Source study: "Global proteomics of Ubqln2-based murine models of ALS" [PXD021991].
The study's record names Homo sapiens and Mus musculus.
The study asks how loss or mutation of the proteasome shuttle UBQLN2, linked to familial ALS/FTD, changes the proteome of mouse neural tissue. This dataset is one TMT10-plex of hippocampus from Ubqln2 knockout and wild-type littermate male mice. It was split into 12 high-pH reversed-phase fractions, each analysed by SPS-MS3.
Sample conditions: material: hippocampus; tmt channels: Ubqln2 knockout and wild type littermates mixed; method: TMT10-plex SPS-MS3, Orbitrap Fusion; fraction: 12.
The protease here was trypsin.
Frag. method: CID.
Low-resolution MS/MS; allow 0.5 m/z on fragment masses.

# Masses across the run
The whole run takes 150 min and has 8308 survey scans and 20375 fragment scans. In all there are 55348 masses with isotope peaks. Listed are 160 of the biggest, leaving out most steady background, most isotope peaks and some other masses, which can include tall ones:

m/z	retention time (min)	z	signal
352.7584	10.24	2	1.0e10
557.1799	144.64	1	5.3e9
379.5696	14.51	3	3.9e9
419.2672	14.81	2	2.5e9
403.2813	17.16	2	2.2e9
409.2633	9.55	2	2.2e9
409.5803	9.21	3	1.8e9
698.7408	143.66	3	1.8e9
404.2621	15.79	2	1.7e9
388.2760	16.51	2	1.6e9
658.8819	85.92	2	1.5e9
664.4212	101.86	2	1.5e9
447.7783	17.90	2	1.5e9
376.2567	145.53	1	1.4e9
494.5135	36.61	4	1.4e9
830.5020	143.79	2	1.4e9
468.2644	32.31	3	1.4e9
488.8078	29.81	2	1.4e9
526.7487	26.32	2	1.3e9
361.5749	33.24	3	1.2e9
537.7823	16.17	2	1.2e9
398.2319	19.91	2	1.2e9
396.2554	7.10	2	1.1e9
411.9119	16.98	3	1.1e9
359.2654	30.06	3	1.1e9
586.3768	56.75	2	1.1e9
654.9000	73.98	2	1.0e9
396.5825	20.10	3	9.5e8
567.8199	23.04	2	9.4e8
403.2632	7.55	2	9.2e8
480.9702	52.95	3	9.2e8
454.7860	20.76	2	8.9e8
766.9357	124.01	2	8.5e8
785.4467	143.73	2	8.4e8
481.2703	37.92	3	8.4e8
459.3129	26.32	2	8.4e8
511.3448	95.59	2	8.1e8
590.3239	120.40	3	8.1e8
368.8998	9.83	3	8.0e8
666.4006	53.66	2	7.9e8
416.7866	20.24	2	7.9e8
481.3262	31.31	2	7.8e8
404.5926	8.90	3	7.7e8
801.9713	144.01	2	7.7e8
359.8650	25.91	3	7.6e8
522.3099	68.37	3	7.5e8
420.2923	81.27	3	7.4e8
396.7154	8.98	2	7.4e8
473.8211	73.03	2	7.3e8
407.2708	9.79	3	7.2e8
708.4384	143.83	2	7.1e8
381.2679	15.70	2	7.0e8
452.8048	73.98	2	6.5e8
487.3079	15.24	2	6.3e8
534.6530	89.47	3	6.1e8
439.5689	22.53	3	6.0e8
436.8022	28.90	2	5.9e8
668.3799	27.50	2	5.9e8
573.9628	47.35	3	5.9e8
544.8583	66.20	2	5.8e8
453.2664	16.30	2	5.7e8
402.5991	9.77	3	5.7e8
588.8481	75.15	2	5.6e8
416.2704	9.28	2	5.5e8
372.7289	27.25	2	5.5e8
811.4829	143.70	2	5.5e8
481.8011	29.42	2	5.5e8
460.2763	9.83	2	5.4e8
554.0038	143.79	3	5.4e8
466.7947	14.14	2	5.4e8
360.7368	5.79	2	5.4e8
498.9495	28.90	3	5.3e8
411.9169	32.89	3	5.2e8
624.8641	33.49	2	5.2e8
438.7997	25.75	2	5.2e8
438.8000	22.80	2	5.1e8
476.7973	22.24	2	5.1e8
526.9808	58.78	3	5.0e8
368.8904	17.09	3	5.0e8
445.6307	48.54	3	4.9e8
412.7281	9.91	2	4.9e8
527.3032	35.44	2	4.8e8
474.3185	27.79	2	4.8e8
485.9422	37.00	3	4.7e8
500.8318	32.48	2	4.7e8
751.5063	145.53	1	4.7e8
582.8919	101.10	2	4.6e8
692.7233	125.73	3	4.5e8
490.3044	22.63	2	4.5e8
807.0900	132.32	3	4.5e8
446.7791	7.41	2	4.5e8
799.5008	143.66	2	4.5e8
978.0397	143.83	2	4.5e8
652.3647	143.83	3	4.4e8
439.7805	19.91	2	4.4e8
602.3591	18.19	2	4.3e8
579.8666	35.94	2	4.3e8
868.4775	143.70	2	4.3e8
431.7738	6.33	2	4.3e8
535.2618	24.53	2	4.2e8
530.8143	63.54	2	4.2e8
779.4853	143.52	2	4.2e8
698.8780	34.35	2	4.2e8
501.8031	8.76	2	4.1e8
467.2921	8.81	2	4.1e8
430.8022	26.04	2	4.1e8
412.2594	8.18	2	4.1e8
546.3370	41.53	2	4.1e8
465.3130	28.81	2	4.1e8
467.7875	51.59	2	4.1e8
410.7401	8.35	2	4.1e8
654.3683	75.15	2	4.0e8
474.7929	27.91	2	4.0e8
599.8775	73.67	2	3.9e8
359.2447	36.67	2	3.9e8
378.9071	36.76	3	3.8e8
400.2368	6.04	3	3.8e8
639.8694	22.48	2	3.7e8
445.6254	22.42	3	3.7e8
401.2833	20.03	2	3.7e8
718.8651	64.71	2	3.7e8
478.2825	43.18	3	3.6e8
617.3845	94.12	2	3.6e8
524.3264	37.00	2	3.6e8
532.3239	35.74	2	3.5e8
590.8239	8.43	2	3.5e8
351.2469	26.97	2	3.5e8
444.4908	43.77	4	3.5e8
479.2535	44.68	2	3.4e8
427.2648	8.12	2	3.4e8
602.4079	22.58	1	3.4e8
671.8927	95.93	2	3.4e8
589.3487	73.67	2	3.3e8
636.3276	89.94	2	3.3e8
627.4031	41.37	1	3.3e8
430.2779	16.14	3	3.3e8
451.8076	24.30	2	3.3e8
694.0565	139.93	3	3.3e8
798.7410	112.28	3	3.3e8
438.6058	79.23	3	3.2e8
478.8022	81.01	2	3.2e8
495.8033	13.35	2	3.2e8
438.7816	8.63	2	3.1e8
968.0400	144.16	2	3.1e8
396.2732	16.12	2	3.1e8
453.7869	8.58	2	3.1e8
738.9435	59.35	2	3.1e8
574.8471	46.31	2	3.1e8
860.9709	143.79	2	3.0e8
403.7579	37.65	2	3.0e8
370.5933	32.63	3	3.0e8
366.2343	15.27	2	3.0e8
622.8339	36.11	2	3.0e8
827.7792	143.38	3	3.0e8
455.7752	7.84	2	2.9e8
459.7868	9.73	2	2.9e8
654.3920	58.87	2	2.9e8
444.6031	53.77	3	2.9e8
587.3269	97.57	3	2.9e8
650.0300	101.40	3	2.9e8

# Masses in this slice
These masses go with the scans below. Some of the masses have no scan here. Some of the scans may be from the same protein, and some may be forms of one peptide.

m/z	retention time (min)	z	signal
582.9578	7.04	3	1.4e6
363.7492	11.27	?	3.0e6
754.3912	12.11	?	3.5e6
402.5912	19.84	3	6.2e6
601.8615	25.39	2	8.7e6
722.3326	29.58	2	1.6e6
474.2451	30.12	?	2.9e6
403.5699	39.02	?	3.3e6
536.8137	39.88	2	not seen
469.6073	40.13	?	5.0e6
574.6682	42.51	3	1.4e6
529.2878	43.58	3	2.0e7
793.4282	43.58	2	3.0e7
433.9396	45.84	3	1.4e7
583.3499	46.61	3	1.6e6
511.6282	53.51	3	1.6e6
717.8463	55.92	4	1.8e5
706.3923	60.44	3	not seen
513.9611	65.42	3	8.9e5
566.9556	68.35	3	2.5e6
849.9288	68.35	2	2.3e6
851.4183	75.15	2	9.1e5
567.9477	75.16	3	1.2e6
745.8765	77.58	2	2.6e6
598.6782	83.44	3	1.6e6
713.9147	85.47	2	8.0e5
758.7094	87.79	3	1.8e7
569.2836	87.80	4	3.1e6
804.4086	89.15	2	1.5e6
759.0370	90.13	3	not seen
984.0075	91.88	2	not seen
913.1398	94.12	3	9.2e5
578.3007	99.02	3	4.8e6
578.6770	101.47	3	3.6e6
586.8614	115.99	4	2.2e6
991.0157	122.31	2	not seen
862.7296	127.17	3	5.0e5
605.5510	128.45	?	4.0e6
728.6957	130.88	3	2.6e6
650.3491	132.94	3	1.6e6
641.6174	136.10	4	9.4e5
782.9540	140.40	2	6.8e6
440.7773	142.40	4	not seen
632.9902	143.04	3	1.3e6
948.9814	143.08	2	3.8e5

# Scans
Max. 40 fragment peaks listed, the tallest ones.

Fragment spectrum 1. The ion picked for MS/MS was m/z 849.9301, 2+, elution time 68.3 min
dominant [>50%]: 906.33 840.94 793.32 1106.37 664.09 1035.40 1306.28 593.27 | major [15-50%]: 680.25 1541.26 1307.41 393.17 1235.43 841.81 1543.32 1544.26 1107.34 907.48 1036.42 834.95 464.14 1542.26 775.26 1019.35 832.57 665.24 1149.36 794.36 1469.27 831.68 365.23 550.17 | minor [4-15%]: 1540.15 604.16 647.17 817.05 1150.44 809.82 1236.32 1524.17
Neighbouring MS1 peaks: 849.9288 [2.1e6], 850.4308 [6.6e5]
Suggested sequence: [TMT6plex]-YAESILENGSSSGR 99%
Protein: Probable E3 ubiquitin-protein ligase HECTD4 (HECTD4, Q9Y4D8, Homo sapiens)
What each peak is: 365.23: a1; 393.17: b1; 464.14: b2; 550.17: y6; 593.27: b3; 647.17: y7-NH3; 664.09: y7; 665.24: y7 iso1; 680.25: b4; 775.26: b5-H2O; 793.32: b5; 794.36: b5 iso1; 840.94: prec-H2O++; 906.33: y9 or b6; 1019.35: y10; 1035.40: b7; 1036.42: b7 iso1; 1106.37: y11; 1107.34: y11 iso1; 1149.36: b8; 1150.44: b8 iso1; 1235.43: y12; 1236.32: y12 iso1

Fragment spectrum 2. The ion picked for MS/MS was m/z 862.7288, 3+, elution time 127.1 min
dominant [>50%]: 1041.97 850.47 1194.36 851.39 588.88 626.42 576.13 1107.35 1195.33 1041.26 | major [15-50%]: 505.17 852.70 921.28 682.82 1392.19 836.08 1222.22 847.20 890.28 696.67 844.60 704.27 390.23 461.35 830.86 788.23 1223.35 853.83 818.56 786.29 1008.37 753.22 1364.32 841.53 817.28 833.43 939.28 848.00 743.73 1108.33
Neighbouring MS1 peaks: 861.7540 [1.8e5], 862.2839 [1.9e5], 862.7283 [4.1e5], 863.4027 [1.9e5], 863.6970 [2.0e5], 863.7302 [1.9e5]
Suggested sequence: [TMT6plex]-NFDSDISSVGIDGC[Carbamidomethyl]WQADSQR 99%
Protein: E3 ubiquitin-protein ligase RMND5A (Rmnd5a, Q80YQ8)
What each peak is: 390.23: y3; 505.17: y4; 576.13: y5; 626.42: b10++; 682.82: b11++; 696.67: y12++; 704.27: y6; 833.43: y15++; 890.28: y7; 921.28: b6; 1008.37: b7; 1041.97: b17++; 1107.35: y9; 1108.33: y9 iso1; 1194.36: b9; 1195.33: b9 iso1; 1222.22: y10; 1223.35: y10 iso1; 1364.32: b11

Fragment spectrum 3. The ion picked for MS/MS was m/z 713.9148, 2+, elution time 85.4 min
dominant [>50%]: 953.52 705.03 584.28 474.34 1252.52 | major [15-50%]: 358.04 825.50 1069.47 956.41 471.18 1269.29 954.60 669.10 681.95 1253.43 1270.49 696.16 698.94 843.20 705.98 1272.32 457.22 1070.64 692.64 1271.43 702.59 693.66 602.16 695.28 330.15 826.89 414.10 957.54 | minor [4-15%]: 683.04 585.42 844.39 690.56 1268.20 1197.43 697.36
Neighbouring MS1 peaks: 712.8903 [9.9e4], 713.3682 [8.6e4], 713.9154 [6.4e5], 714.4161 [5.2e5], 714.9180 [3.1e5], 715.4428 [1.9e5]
Suggested sequence: [TMT6plex]-QLLQLQPSDR 99%
Protein: PH domain leucine-rich repeat-containing protein phosphatase 1 (Phlpp1, Q8CHE4)
What each peak is: 330.15: a1; 358.04: b1; 457.22: y4-NH3; 471.18: b2; 474.34: y4; 584.28: b3; 585.42: b3 iso1; 602.16: y5; 695.28: b4-NH3; 705.03: prec-H2O++; 825.50: b5; 843.20: y7; 844.39: y7 iso1; 953.52: b6; 954.60: b6 iso1; 956.41: y8; 957.54: y8 iso1; 1069.47: y9; 1070.64: y9 iso1; 1252.52: b9; 1253.43: b9 iso1

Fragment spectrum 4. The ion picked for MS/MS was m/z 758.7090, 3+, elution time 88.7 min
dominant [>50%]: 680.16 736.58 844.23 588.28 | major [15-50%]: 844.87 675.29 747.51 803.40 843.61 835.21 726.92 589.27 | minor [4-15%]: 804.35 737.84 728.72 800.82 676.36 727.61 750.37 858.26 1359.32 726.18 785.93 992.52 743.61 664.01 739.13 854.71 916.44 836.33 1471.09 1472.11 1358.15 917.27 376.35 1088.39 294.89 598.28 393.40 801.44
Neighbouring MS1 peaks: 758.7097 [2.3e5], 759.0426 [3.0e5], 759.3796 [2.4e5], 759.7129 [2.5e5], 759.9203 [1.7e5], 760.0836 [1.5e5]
Suggested sequence: [TMT6plex]-VADYC[Carbamidomethyl]ENNYIQSPDK[TMT6plex] 90%
Protein: Abl interactor 2 (Abi2, A0A087WRS3)
What each peak is: 294.89: y3++; 376.35: y1; 588.28: y3; 589.27: y3 iso1; 598.28: b8++; 675.29: y4; 676.36: y4 iso1; 680.16: b9++; 727.61: b10-H2O++; 736.58: b10++; 800.82: b11++; 803.40: y5; 804.35: y5 iso1; 844.23: b12++; 916.44: y6

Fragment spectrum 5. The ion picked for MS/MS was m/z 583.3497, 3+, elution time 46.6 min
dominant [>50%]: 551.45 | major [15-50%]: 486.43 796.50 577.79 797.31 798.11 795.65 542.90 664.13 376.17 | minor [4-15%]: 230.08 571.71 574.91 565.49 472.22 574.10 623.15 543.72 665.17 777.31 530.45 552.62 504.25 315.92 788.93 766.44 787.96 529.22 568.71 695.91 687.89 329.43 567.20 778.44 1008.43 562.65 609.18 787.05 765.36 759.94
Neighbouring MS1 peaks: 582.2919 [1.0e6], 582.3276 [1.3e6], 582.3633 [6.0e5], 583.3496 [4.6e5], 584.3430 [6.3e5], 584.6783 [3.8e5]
Suggested sequence: [TMT6plex]-K[TMT6plex]APSEIC[Carbamidomethyl]QK[TMT6plex] 99%
Protein: Dystrophin (Dmd, P11531)
What each peak is: 376.17: y1; 486.43: b5++; 504.25: y2; 542.90: b6++; 664.13: y3; 665.17: y3 iso1; 777.31: y4

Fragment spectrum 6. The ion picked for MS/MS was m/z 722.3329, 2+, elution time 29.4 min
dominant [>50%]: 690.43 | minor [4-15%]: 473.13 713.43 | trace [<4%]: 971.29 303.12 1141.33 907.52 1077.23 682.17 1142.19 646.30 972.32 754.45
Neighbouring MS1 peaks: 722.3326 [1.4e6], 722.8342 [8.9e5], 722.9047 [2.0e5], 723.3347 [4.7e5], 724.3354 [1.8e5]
Suggested sequence: [TMT6plex]-QDFNM[Oxidation]MEQR 55%; else [TMT6plex]-QDFNMM[Oxidation]EQR 35%
The site of the modification is ambiguous.
Protein: Gamma-adducin (Add3, Q9QYB5)
What each peak is (first sequence): 303.12: y2; 473.13: b2; 713.43: prec-H2O++; 971.29: y7; 972.32: y7 iso1; 1141.33: b7; 1142.19: b7 iso1

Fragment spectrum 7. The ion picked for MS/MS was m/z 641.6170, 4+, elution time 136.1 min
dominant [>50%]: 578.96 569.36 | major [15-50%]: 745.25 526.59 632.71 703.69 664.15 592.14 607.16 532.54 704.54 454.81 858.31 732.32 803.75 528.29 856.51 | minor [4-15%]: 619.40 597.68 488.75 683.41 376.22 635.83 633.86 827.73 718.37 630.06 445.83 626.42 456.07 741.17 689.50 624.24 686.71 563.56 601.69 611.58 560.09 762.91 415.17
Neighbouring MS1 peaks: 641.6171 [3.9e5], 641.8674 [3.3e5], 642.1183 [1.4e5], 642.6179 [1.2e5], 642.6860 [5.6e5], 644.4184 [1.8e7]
Suggested sequence: [TMT6plex]-K[TMT6plex]LEVLDIGHNQIC[Carbamidomethyl]ELPAR 98%
Protein: PH domain leucine-rich repeat-containing protein phosphatase 1 (Phlpp1, Q8CHE4)
What each peak is: 569.36: b11+++; 578.96: b6++ or y15+++; 619.40: y10++; 664.15: b8++; 703.69: b14+++; 745.25: y6; 858.31: y7

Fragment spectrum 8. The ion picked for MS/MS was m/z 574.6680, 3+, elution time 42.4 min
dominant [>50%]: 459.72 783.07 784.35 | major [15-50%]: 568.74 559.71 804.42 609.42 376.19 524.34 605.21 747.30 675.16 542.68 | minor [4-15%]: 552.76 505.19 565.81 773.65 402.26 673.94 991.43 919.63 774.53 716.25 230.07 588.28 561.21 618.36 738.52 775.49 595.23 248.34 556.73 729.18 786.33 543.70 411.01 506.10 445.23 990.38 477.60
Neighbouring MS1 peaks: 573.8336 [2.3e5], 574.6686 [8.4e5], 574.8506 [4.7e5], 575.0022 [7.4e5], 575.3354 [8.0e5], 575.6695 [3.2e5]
Suggested sequence: [TMT6plex]-K[TMT6plex]SEDEGIEK[TMT6plex] 80%; else [TMT6plex]-K[TMT6plex]SEDEGLEK[TMT6plex] 20%
The I/L forms fit the peaks equally well.
Protein: Ubiquitin-conjugating enzyme E2 Q2 (Ube2q2, Q8K2Z8)
What each peak is (first sequence): 376.19: y1; 402.26: b3++; 459.72: b4++; 505.19: y2; 506.10: y2 iso1; 524.34: b5++; 552.76: b6++; 609.42: b7++; 618.36: y3; 673.94: b8++; 675.16: y4; 804.42: y5; 919.63: y6

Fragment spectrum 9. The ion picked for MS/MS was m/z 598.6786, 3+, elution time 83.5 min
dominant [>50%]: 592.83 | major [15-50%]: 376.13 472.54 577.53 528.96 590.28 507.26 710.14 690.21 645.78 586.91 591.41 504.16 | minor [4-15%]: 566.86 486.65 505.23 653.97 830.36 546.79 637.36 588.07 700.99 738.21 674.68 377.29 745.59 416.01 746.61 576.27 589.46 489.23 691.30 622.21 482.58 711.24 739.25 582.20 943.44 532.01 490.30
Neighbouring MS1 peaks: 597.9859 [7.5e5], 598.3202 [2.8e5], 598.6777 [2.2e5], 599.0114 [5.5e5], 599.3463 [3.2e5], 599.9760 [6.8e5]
Suggested sequence: [TMT6plex]-SAVGSAQLLM[Oxidation]SQK[TMT6plex] 99%
Protein: Disks large-associated protein 2 (Dlgap2, Q8BJ42) (or a close relative)
What each peak is: 376.13: y1; 377.29: y1 iso1; 472.54: b8++; 482.58: y6++; 504.16: y2; 528.96: b9++; 546.79: y7++; 582.20: y8++; 592.83: prec-H2O+++; 700.99: b12-H2O++; 710.14: b12++; 738.21: y4; 830.36: b7; 943.44: b8

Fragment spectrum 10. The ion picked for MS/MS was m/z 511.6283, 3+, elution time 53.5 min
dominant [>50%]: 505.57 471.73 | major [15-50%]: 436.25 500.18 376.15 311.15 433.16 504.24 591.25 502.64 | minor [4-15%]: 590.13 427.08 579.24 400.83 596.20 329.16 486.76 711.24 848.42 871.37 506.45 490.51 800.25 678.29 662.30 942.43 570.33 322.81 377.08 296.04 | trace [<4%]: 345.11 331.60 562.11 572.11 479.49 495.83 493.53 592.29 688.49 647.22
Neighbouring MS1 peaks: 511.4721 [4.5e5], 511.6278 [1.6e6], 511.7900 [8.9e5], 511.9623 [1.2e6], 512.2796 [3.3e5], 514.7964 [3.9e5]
Suggested sequence: [TMT6plex]-EQLEAAASQK[TMT6plex] 99%
Protein: Potassium voltage-gated channel subfamily KQT member 3 (Kcnq3, Q8K3F6)
What each peak is: 296.04: y3++; 331.60: y4++; 376.15: y1; 377.08: y1 iso1; 400.83: b5++; 427.08: b6-H2O++; 436.25: b6++; 471.73: b7++; 504.24: y2; 505.57: prec-H2O+++; 570.33: b9-H2O++; 591.25: y3; 592.29: y3 iso1; 662.30: y4; 711.24: b4-H2O; 800.25: b5; 871.37: b6; 942.43: b7

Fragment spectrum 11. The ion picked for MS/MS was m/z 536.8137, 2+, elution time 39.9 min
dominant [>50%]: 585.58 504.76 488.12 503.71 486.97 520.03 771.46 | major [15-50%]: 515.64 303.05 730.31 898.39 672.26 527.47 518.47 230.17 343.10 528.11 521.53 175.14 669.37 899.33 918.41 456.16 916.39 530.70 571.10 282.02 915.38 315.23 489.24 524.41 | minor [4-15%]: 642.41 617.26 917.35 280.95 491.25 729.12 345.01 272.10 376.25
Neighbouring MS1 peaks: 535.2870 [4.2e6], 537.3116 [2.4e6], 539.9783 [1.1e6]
Suggested sequence: [TMT6plex]-IIESPER 95%
Protein: Disks large-associated protein 2 (Dlgap2, Q8BJ42)
What each peak is: 175.14: y1; 315.23: a1; 343.10: b1; 456.16: b2; 488.12: y4; 489.24: y4 iso1; 527.47: prec-H2O++; 617.26: y5; 672.26: b4; 730.31: y6; 898.39: b6; 899.33: b6 iso1

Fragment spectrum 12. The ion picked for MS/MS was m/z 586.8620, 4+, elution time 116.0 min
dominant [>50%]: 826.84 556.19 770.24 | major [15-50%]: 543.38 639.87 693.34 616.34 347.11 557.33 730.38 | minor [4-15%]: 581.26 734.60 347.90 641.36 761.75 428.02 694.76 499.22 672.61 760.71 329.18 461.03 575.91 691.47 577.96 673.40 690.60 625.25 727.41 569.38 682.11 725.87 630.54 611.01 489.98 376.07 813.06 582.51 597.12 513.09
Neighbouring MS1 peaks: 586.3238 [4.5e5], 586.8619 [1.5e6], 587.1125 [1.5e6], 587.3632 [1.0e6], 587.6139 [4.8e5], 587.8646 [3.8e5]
Suggested sequence: [TMT6plex]-ALVTNK[TMT6plex]PVVSALHGAVPGR 99%
Protein: Glutamate receptor ionotropic, NMDA 2B (Grin2b, Q01097)
What each peak is: 329.18: y3; 347.11: y7++; 428.02: y4; 499.22: y5; 543.38: b6++; 556.19: y6; 557.33: y6 iso1; 616.34: b14+++; 630.54: y13++; 639.87: b15+++; 641.36: b8++; 693.34: y7; 734.60: b10++; 770.24: b11++; 826.84: b12++

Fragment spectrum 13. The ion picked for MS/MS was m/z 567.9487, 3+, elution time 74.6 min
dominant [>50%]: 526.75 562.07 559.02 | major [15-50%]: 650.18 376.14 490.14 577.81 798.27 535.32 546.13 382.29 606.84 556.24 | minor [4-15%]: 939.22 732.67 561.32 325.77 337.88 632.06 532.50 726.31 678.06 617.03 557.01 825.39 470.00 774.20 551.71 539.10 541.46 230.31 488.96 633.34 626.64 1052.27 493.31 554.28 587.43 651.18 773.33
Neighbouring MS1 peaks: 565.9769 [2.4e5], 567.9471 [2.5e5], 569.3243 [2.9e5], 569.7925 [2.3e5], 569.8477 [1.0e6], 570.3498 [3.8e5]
Suggested sequence: [TMT6plex]-C[Carbamidomethyl]C[Carbamidomethyl]QFNLC[Carbamidomethyl]NK[TMT6plex] 99%
Protein: CD59A glycoprotein (Cd59a, O55186)
What each peak is: 325.77: y3++; 376.14: y1; 382.29: y4++; 470.00: b5++; 490.14: y2; 526.75: b6++; 562.07: prec-H2O+++; 606.84: b7++; 650.18: y3; 651.18: y3 iso1; 678.06: b3; 939.22: b5; 1052.27: b6

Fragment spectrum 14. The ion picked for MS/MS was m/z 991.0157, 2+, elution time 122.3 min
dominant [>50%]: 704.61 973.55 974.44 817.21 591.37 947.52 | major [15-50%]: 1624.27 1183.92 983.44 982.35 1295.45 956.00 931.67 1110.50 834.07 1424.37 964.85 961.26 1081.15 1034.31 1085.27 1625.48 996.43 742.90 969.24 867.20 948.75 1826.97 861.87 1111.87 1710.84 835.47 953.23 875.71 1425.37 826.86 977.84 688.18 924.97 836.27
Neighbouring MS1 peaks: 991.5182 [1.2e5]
Suggested sequence: [TMT6plex]-QTVEFLYEENGGIPR 90%
Protein: Probable E3 ubiquitin-protein ligase HECTD4 (HECTD4, Q9Y4D8, Homo sapiens)
What each peak is: 817.21: b5-NH3; 834.07: b5; 947.52: b6; 982.35: prec-H2O++; 1034.31: y9; 1110.50: b7

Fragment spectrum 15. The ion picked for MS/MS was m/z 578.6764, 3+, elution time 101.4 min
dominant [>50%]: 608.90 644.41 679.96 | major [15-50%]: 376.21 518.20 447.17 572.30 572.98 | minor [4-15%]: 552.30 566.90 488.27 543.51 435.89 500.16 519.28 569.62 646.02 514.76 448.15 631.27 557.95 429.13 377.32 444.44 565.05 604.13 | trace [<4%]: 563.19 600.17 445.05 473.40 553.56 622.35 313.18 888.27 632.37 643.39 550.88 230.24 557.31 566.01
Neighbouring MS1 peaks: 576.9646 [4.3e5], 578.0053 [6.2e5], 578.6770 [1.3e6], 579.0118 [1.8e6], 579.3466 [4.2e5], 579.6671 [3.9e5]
Suggested sequence: [TMT6plex]-SGASLGSVSQLAAK[TMT6plex] 99%
Protein: CDKN2A-interacting protein (Cdkn2aip, Q8BI72)
What each peak is: 376.21: y1; 377.32: y1 iso1; 429.13: y2-H2O; 435.89: b8-H2O++; 445.05: b3; 447.17: y2; 448.15: y2 iso1; 473.40: y7++; 488.27: b9++; 500.16: y3-H2O; 518.20: y3; 519.28: y3 iso1; 543.51: b10-H2O++; 552.30: b10++; 572.98: prec-H2O+++; 608.90: b11++; 631.27: y4; 632.37: y4 iso1; 644.41: b12++; 679.96: b13++; 888.27: b8

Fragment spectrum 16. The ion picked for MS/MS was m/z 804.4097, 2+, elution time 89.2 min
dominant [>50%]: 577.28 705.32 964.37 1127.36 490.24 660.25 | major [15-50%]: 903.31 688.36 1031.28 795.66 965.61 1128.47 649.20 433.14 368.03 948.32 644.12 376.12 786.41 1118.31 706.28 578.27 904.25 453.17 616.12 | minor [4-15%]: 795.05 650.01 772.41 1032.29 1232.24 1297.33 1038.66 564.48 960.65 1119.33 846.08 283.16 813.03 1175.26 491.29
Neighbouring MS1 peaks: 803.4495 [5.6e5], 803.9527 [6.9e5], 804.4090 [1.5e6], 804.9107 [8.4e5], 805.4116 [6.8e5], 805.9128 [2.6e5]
Suggested sequence: FYGLYC[Carbamidomethyl]VQSGGK[TMT6plex] 99%
Protein: Phosphatidylinositol 4-phosphate 5-kinase type-1 gamma (Pip5k1c, O70161)
What each peak is: 283.16: a2; 368.03: b3; 376.12: y1; 433.14: y2; 453.17: a4; 490.24: y3; 491.29: y3 iso1; 564.48: y8++; 577.28: y4; 578.27: y4 iso1; 616.12: a5; 644.12: b5; 649.20: y10++; 705.32: y5; 706.28: y5 iso1; 786.41: y6-H2O or b6-H2O; 903.31: b7; 904.25: b7 iso1; 964.37: y7; 1031.28: b8; 1032.29: b8 iso1; 1118.31: b9; 1119.33: b9 iso1; 1127.36: y8; 1128.47: y8 iso1; 1175.26: b10; 1232.24: b11; 1297.33: y10

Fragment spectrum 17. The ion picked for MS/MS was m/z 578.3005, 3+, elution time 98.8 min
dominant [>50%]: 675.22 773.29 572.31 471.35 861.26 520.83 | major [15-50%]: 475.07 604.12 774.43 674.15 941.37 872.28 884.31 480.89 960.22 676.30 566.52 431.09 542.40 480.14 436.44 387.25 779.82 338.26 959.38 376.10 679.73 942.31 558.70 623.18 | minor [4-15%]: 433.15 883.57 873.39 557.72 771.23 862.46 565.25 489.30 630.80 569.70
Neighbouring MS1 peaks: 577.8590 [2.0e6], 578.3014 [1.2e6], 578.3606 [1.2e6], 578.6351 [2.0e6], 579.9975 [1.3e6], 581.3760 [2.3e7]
Suggested sequence: [TMT6plex]-EWEVVSVAEYHR 99%
Protein: Oxidation resistance protein 1 (Oxr1, Q4KMM3)
What each peak is: 338.26: y5++; 431.09: y7++; 471.35: b6-H2O++; 475.07: y3; 480.14: b6++; 480.89: y8++; 520.83: b7-H2O++; 565.25: b8++; 572.31: prec-H2O+++; 604.12: y4; 674.15: b3; 675.22: y5; 676.30: y5 iso1; 773.29: b4; 774.43: b4 iso1; 779.82: b11++; 861.26: y7; 862.46: y7 iso1; 872.28: b5; 873.39: b5 iso1; 941.37: b6-H2O; 942.31: b6-H2O iso1; 959.38: b6; 960.22: y8

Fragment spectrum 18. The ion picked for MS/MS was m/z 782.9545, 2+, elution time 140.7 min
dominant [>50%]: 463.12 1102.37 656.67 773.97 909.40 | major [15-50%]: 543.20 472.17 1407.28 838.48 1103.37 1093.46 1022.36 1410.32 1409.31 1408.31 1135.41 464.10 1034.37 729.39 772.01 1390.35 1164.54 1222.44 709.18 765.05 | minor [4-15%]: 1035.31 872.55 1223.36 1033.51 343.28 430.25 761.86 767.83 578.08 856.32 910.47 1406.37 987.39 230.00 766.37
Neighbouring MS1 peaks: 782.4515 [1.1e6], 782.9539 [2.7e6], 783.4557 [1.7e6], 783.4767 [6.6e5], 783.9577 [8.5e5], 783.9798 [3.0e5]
Suggested sequence: [TMT6plex]-LEAISIMDSK[TMT6plex] 99%
Protein: Valine--tRNA ligase (Vars1, Q9Z1Q9)
What each peak is: 343.28: b1; 463.12: y2; 464.10: y2 iso1; 472.17: b2; 543.20: b3; 578.08: y3; 709.18: y4; 773.97: prec-H2O++; 856.32: b6; 909.40: y6; 910.47: y6 iso1; 987.39: b7; 1022.36: y7; 1093.46: y8; 1102.37: b8; 1103.37: b8 iso1; 1222.44: y9; 1223.36: y9 iso1

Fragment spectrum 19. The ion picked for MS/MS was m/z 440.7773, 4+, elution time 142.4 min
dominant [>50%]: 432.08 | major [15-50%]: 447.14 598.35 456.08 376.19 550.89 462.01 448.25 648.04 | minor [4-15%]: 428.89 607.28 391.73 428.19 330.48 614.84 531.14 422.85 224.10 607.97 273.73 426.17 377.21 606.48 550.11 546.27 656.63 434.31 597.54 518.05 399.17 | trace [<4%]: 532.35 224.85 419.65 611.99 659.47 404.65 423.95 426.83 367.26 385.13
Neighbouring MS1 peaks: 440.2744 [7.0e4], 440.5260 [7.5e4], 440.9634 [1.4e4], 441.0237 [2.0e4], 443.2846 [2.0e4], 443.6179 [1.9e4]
Suggested sequence: [TMT6plex]-STLQTLPEIVAK[TMT6plex] at M+2 98%
Protein: Mitochondrial proton/calcium exchanger protein (Letm1, Q9Z2I0)
What each peak is: 330.48: y4++ or b4++; 376.19: y1; 377.21: y1 iso1; 428.19: b6-H2O++; 447.14: y2; 531.14: b3; 546.27: y3; 607.28: b9++

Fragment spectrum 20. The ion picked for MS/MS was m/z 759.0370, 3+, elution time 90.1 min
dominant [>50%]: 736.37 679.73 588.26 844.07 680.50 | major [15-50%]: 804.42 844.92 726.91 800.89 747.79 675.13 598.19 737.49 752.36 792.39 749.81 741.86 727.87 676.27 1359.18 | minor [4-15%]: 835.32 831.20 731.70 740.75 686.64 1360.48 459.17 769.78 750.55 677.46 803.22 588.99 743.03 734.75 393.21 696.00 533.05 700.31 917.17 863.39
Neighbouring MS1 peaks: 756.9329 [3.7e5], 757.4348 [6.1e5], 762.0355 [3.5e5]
Against scan 4, the neutral mass is about 0.98 Da heavier. The peaks in common include scan 4's b9++, b10++, b11++, b12++, y3 and y4.
Suggested sequence: [TMT6plex]-VADYC[Carbamidomethyl]ENNYIQ[Deamidated]SPDK[TMT6plex] 85%; else another sequence or form 15%
Protein: Abl interactor 2 (Abi2, A0A087WRS3)
What each peak is: 459.17: y6++; 588.26: y3; 598.19: b8++ or y8++; 675.13: y4; 676.27: y4 iso1; 679.73: b9++; 736.37: b10++; 800.89: b11++; 804.42: y5; 835.32: b12-H2O++; 844.07: b12++

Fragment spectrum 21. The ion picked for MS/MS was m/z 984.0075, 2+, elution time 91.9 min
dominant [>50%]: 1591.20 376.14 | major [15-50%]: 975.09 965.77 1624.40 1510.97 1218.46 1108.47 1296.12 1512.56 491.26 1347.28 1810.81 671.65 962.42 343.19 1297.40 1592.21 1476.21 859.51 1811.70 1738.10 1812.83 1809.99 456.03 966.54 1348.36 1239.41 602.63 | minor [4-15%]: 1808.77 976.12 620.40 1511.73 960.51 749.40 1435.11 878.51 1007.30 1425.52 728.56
Suggested sequence: [TMT6plex]-LLSQGMTEEEEDK[TMT6plex] 99%
Protein: Phosphoinositide 3-kinase regulatory subunit 4 (Pik3r4, Q8VD65)
What each peak is: 343.19: b1; 376.14: y1; 456.03: b2; 491.26: y2; 620.40: y3 or y8++; 728.56: b5; 749.40: y4; 859.51: b6; 878.51: y5; 960.51: b7; 975.09: prec-H2O++; 1007.30: y6; 1108.47: y7; 1218.46: b9; 1239.41: y8; 1296.12: y9; 1624.40: y12

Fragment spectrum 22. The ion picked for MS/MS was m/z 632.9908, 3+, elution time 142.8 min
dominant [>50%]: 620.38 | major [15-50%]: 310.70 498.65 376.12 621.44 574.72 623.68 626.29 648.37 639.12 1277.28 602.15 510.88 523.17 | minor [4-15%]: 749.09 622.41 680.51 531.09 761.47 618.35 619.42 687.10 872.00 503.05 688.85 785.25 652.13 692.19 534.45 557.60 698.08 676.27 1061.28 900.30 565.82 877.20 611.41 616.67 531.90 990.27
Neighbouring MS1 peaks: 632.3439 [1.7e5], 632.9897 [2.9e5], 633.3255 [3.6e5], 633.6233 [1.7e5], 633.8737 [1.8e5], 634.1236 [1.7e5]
Suggested sequence: DSDGQVFGALASEPFK[TMT6plex] 99%
Protein: Oxidation resistance protein 1 (Oxr1, Q4KMM3)
What each peak is: 310.70: y3++; 376.12: y1; 503.05: b5; 510.88: y7++; 523.17: y2; 531.09: b11++; 574.72: y9++ or b12++; 602.15: b6; 620.38: y3; 621.44: y3 iso1; 639.12: b13++ or y10-H2O++; 648.37: y10++; 688.85: y11-H2O++; 698.08: y11++; 749.09: b7; 761.47: b15++; 877.20: b9; 990.27: b10; 1061.28: b11; 1277.28: b13

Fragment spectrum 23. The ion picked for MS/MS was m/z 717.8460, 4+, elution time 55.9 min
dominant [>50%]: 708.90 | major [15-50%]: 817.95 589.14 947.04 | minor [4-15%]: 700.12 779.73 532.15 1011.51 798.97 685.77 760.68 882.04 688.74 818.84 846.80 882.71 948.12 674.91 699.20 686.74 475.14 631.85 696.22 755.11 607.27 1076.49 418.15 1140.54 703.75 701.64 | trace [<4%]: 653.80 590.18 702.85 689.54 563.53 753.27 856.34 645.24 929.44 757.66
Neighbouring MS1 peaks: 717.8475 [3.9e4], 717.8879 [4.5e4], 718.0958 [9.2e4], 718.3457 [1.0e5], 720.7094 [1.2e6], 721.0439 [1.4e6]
Suggested sequence: [TMT6plex]-K[TMT6plex]AGPLGGSSYEEEEEEEGGGGGER 99%
Protein: Nectin-1 (Nectin1, Q9JKF6)
What each peak is: 418.15: y4; 475.14: y5; 532.15: y6; 589.14: y7; 590.18: y7 iso1; 607.27: b9++; 688.74: b10++; 700.12: y8-H2O; 817.95: b12++; 882.71: b13++; 947.04: b14++; 1011.51: b15++ or a7; 1140.54: b17++

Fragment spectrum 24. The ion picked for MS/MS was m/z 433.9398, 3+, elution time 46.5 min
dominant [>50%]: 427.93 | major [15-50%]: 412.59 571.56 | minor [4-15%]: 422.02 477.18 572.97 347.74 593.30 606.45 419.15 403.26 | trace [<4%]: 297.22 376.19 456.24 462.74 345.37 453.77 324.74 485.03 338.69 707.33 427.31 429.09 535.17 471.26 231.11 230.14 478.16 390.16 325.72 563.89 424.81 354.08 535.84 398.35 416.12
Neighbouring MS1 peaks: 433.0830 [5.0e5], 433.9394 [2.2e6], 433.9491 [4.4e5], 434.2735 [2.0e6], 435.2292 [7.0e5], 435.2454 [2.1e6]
Suggested sequence: [TMT6plex]-LLHTETK[TMT6plex] 95%
Protein: Disks large-associated protein 2 (Dlgap2, Q8BJ42)
What each peak is: 297.22: b3++; 338.69: b4-H2O++; 347.74: b4++; 376.19: y1; 403.26: b5-H2O++; 412.59: b5++; 427.93: prec-H2O+++; 453.77: b6-H2O++; 456.24: b2; 462.74: b6++; 477.18: y2; 478.16: y2 iso1; 593.30: b3; 707.33: y4

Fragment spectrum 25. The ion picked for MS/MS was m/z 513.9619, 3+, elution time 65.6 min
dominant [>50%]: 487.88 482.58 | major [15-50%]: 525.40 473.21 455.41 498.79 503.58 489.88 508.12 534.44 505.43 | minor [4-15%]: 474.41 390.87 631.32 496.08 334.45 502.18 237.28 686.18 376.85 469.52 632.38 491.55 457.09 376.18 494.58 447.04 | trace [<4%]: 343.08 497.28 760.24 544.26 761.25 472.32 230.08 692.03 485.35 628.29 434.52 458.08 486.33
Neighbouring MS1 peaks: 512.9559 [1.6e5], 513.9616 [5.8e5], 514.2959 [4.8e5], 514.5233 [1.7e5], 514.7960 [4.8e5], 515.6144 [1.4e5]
Suggested sequence: [TMT6plex]-WHNLESAPK[TMT6plex] 99%
Protein: Kelch-like protein 11 (Klhl11, Q8CE33)
What each peak is: 376.18: y1; 390.87: b4++; 455.41: b5++; 473.21: y2; 489.88: b6-H2O++; 498.79: b6++; 508.12: prec-H2O+++; 525.40: a2 or b7-H2O++; 534.44: b7++; 544.26: y3; 631.32: y4; 760.24: y5

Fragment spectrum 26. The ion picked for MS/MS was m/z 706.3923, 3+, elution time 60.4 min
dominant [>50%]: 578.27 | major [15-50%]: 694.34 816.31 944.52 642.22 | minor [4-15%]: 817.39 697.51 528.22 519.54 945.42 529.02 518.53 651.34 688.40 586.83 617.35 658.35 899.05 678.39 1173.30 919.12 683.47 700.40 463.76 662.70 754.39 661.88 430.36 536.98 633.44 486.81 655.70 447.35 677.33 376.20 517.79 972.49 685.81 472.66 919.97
Suggested sequence: [TMT6plex]-QVSQAQTTVQPTTTLQR at M+1 80%; else [TMT6plex]-SIEEQQK[TMT6plex]PLTDSQR 5%; else another sequence or form 15%
More than one sequence is compatible with the scan.
Protein: TATA-box binding protein associated factor 4 (Taf4, E9QAP7), if the peptide is right
What each peak is (first sequence): 463.76: y8-H2O++; 528.22: b8-H2O++; 578.27: b9-H2O++; 586.83: b9++; 651.34: b10++; 678.39: y12-H2O++; 816.31: y7; 817.39: y7 iso1; 944.52: y8; 945.42: y8 iso1; 972.49: b7

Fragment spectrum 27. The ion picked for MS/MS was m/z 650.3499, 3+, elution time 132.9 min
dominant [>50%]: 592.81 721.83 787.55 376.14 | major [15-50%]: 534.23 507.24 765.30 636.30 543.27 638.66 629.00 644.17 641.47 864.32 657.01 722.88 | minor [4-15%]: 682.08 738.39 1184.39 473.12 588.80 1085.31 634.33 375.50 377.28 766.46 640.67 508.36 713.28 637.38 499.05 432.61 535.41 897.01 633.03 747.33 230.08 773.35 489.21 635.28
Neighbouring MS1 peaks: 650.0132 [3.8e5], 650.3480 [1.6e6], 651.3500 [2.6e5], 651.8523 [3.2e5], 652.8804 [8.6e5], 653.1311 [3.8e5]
Suggested sequence: [TMT6plex]-TPDELQTAVEEMK[TMT6plex] 99%
Protein: Dystrophin (Dmd, P11531)
What each peak is: 376.14: y1; 377.28: y1 iso1; 432.61: y5++; 489.21: y2-H2O; 507.24: y2; 508.36: y2 iso1; 534.23: b8-H2O++; 543.27: b8++ or b3; 592.81: b9++; 636.30: y3; 637.38: y3 iso1; 657.01: b10++; 721.83: b11++; 747.33: y4-H2O; 765.30: y4; 766.46: y4 iso1; 787.55: b12++; 864.32: y5; 1085.31: b8; 1184.39: b9

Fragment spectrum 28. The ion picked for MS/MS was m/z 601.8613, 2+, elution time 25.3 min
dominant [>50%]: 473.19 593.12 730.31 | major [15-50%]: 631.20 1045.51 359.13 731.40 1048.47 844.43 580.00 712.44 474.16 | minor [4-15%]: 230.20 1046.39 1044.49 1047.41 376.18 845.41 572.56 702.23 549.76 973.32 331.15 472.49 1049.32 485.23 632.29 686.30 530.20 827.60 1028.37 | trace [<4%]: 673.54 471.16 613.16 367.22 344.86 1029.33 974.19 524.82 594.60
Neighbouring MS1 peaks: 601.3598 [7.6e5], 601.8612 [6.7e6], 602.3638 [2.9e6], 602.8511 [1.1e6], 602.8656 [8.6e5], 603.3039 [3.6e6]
Suggested sequence: [TMT6plex]-ENGTVPK[TMT6plex] 90%; else [TMT6plex]-ENSAPVK[TMT6plex] 10%
More than one sequence is compatible with the scan.
Protein: Rho GTPase-activating protein 12 (Arhgap12, Q8C0D4)
What each peak is (first sequence): 331.15: a1; 359.13: b1; 376.18: y1; 473.19: b2 or y2; 530.20: b3; 593.12: prec-H2O++; 613.16: b4-H2O; 631.20: b4; 632.29: b4 iso1; 712.44: y5-H2O or b5-H2O; 730.31: y5 or b5; 844.43: y6; 845.41: y6 iso1

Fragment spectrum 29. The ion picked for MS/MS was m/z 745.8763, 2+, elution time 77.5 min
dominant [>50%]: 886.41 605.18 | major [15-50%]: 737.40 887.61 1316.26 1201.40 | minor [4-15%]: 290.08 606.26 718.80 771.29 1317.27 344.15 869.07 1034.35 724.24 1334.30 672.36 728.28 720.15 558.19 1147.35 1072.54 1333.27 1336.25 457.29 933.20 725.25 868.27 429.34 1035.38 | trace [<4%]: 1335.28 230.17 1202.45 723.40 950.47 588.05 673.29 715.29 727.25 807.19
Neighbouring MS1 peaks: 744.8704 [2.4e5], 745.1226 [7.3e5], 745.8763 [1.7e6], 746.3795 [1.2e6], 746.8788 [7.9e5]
Suggested sequence: [TMT6plex]-NLTNVDWEDR 99%
Protein: Glutamate receptor ionotropic, NMDA 2B (Grin2b, Q01097)
What each peak is: 290.08: y2; 344.15: b1; 429.34: a2; 457.29: b2; 558.19: b3; 588.05: y4-NH3; 605.18: y4; 606.26: y4 iso1; 672.36: b4; 673.29: b4 iso1; 720.15: y5; 771.29: b5; 868.27: b6-H2O; 886.41: b6; 887.61: b6 iso1; 933.20: y7; 1034.35: y8; 1035.38: y8 iso1; 1072.54: b7; 1147.35: y9; 1201.40: b8; 1202.45: b8 iso1; 1316.26: b9; 1317.27: b9 iso1

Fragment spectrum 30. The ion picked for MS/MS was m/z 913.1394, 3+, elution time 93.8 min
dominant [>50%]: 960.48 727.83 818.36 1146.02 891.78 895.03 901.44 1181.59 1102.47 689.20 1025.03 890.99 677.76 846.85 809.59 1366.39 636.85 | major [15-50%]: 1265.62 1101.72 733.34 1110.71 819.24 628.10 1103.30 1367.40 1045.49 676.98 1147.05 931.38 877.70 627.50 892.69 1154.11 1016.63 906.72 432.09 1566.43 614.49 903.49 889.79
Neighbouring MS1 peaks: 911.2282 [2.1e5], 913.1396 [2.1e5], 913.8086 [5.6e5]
Suggested sequence: [TMT6plex]-SDVSDISTHTVTYGNIEGNAAK[TMT6plex] 99%
Protein: Glutamate receptor ionotropic, NMDA 2B (Grin2b, Q01097)
What each peak is: 432.09: b2; 636.85: b10++; 689.20: y5; 727.83: b12-H2O++; 733.34: b5 or y12++; 809.59: b13-H2O++; 818.36: y6; 819.24: y6 iso1; 846.85: b14++; 895.03: b15-H2O++; 931.38: y7; 960.48: b16++; 1025.03: b17++; 1045.49: y8; 1102.47: y9; 1103.30: y9 iso1; 1110.71: b19++; 1146.02: b20++; 1181.59: b21++; 1265.62: y10; 1366.39: y11; 1367.40: y11 iso1

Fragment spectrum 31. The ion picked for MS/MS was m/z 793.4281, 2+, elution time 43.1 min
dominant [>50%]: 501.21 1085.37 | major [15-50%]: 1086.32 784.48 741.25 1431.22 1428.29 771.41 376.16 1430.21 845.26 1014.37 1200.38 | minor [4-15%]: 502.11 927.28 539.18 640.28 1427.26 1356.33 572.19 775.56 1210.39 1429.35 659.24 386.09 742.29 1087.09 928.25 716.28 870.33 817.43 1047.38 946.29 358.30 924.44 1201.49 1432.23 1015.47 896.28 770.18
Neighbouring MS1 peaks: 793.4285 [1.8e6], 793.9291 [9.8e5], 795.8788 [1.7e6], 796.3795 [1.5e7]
Suggested sequence: [TMT6plex]-GVDASGETTYK[TMT6plex] 99%
Protein: Phosphatidylinositol 4-phosphate 5-kinase type-1 gamma (Pip5k1c, O70161)
What each peak is: 376.16: y1; 386.09: b2; 501.21: b3; 502.11: b3 iso1; 539.18: y2; 572.19: b4; 640.28: y3; 659.24: b5; 716.28: b6; 741.25: y4; 742.29: y4 iso1; 784.48: prec-H2O++; 817.43: a7; 845.26: b7; 870.33: y5; 927.28: y6; 928.25: y6 iso1; 946.29: b8; 1014.37: y7; 1015.47: y7 iso1; 1047.38: b9; 1085.37: y8; 1086.32: y8 iso1; 1200.38: y9; 1201.49: y9 iso1; 1210.39: b10

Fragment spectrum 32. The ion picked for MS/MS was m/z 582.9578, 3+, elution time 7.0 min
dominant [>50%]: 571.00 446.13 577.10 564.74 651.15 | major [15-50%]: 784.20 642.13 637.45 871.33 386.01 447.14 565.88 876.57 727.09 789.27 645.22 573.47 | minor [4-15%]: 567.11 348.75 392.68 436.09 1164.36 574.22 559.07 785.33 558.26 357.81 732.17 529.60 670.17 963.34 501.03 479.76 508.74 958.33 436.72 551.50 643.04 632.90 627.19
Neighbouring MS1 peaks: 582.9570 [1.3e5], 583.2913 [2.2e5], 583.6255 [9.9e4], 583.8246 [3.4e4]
Suggested sequence: [TMT6plex]-GTLGSSGSSGGSHPSSR 99%
Protein: Abl interactor 2 (Abi2, A0A087WRS3)
What each peak is: 392.68: y8++; 436.09: y9++; 446.13: y4; 447.14: y4 iso1; 479.76: y10++; 501.03: b3; 551.50: y12++; 558.26: b4; 577.10: prec-H2O+++; 627.19: b5-H2O; 642.13: b13-H2O++; 645.22: b5; 651.15: b13++; 670.17: y6; 727.09: y7; 732.17: b6; 784.20: y8; 785.33: y8 iso1; 789.27: b7; 871.33: y9; 958.33: y10; 963.34: b9; 1164.36: b12

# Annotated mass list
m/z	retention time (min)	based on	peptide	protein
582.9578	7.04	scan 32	[TMT6plex]-GTLGSSGSSGGSHPSSR	Abi2
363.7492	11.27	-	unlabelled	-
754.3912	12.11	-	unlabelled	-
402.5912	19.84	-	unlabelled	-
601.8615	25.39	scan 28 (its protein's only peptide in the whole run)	[TMT6plex]-ENGTVPK[TMT6plex]	Arhgap12 (rests on one peptide)
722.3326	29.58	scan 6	[TMT6plex]-QDFNM[Oxidation]MEQR (site uncertain)	Add3
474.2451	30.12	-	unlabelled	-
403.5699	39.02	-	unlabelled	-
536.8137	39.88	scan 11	[TMT6plex]-IIESPER	Dlgap2
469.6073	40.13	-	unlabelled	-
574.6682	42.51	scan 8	[TMT6plex]-K[TMT6plex]SEDEGIEK[TMT6plex] (I or L uncertain)	Ube2q2
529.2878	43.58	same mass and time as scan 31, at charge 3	[TMT6plex]-GVDASGETTYK[TMT6plex]	Pip5k1c
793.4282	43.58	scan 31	[TMT6plex]-GVDASGETTYK[TMT6plex]	Pip5k1c
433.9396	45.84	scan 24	[TMT6plex]-LLHTETK[TMT6plex]	Dlgap2
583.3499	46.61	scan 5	[TMT6plex]-K[TMT6plex]APSEIC[Carbamidomethyl]QK[TMT6plex]	Dmd
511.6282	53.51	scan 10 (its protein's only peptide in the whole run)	[TMT6plex]-EQLEAAASQK[TMT6plex]	Kcnq3 (rests on one peptide)
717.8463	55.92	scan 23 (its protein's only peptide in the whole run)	[TMT6plex]-K[TMT6plex]AGPLGGSSYEEEEEEEGGGGGER	Nectin1 (rests on one peptide)
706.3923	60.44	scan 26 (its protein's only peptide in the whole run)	[TMT6plex]-QVSQAQTTVQPTTTLQR at M+1 (uncertain)	Taf4, if the peptide is right (rests on one peptide)
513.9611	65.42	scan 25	[TMT6plex]-WHNLESAPK[TMT6plex]	Klhl11
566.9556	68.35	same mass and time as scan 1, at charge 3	[TMT6plex]-YAESILENGSSSGR	HECTD4
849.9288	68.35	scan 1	[TMT6plex]-YAESILENGSSSGR	HECTD4
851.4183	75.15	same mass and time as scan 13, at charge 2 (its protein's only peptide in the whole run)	[TMT6plex]-C[Carbamidomethyl]C[Carbamidomethyl]QFNLC[Carbamidomethyl]NK[TMT6plex]	Cd59a (rests on one peptide)
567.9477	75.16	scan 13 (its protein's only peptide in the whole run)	[TMT6plex]-C[Carbamidomethyl]C[Carbamidomethyl]QFNLC[Carbamidomethyl]NK[TMT6plex]	Cd59a (rests on one peptide)
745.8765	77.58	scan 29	[TMT6plex]-NLTNVDWEDR	Grin2b
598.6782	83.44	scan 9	[TMT6plex]-SAVGSAQLLM[Oxidation]SQK[TMT6plex]	Dlgap2 (or a close relative)
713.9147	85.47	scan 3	[TMT6plex]-QLLQLQPSDR	Phlpp1
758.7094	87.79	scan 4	[TMT6plex]-VADYC[Carbamidomethyl]ENNYIQSPDK[TMT6plex]	Abi2
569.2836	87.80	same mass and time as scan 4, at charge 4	[TMT6plex]-VADYC[Carbamidomethyl]ENNYIQSPDK[TMT6plex]	Abi2
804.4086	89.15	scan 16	FYGLYC[Carbamidomethyl]VQSGGK[TMT6plex]	Pip5k1c
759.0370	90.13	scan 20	[TMT6plex]-VADYC[Carbamidomethyl]ENNYIQ[Deamidated]SPDK[TMT6plex]	Abi2
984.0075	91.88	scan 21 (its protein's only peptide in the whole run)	[TMT6plex]-LLSQGMTEEEEDK[TMT6plex]	Pik3r4 (rests on one peptide)
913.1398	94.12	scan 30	[TMT6plex]-SDVSDISTHTVTYGNIEGNAAK[TMT6plex]	Grin2b
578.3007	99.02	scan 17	[TMT6plex]-EWEVVSVAEYHR	Oxr1
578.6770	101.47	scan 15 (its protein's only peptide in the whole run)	[TMT6plex]-SGASLGSVSQLAAK[TMT6plex]	Cdkn2aip (rests on one peptide)
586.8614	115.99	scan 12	[TMT6plex]-ALVTNK[TMT6plex]PVVSALHGAVPGR	Grin2b
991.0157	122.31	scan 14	[TMT6plex]-QTVEFLYEENGGIPR	HECTD4
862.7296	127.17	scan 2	[TMT6plex]-NFDSDISSVGIDGC[Carbamidomethyl]WQADSQR	Rmnd5a
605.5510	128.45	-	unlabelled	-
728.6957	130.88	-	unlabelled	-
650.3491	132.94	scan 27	[TMT6plex]-TPDELQTAVEEMK[TMT6plex]	Dmd
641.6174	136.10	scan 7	[TMT6plex]-K[TMT6plex]LEVLDIGHNQIC[Carbamidomethyl]ELPAR	Phlpp1
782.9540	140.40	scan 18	[TMT6plex]-LEAISIMDSK[TMT6plex]	Vars1
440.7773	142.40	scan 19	[TMT6plex]-STLQTLPEIVAK[TMT6plex] at M+2	Letm1
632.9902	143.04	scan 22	DSDGQVFGALASEPFK[TMT6plex]	Oxr1
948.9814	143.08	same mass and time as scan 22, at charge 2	DSDGQVFGALASEPFK[TMT6plex]	Oxr1

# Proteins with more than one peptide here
- Scans 1 and 14: 2 peptides of Probable E3 ubiquitin-protein ligase HECTD4 (HECTD4, Q9Y4D8, Homo sapiens). These scans cover residues 1705-1718 and 2296-2310 of its 3996 residues.
- Scans 3 and 7: 2 peptides of PH domain leucine-rich repeat-containing protein phosphatase 1 (Phlpp1, Q8CHE4). These scans cover residues 158-167 and 874-891 of its 1687 residues.
- Scans 4, 20 and 32: 2 peptides of Abl interactor 2 (Abi2, A0A087WRS3). These scans cover residues 29-43 and 184-200 of its 458 residues.
- Scans 5 and 27: 2 peptides of Dystrophin (Dmd, P11531). These scans cover residues 1011-1019 and 1191-1203 of its 3678 residues.
- Scans 9, 11 and 24: 3 peptides of Disks large-associated protein 2 (Dlgap2, Q8BJ42). These scans cover residues 878-884, 912-924 and 980-986 of its 1059 residues. 1 of the peptides could also come from a close relative.
- Scans 12, 29 and 30: 3 peptides of Glutamate receptor ionotropic, NMDA 2B (Grin2b, Q01097). These scans cover residues 1058-1079, 1200-1209 and 1421-1439 of its 1482 residues.
- Scans 16 and 31: 2 peptides of Phosphatidylinositol 4-phosphate 5-kinase type-1 gamma (Pip5k1c, O70161). These scans cover residues 62-72 and 220-231 of its 661 residues.
- Scans 17 and 22: 2 peptides of Oxidation resistance protein 1 (Oxr1, Q4KMM3). These scans cover residues 643-654 and 761-776 of its 866 residues.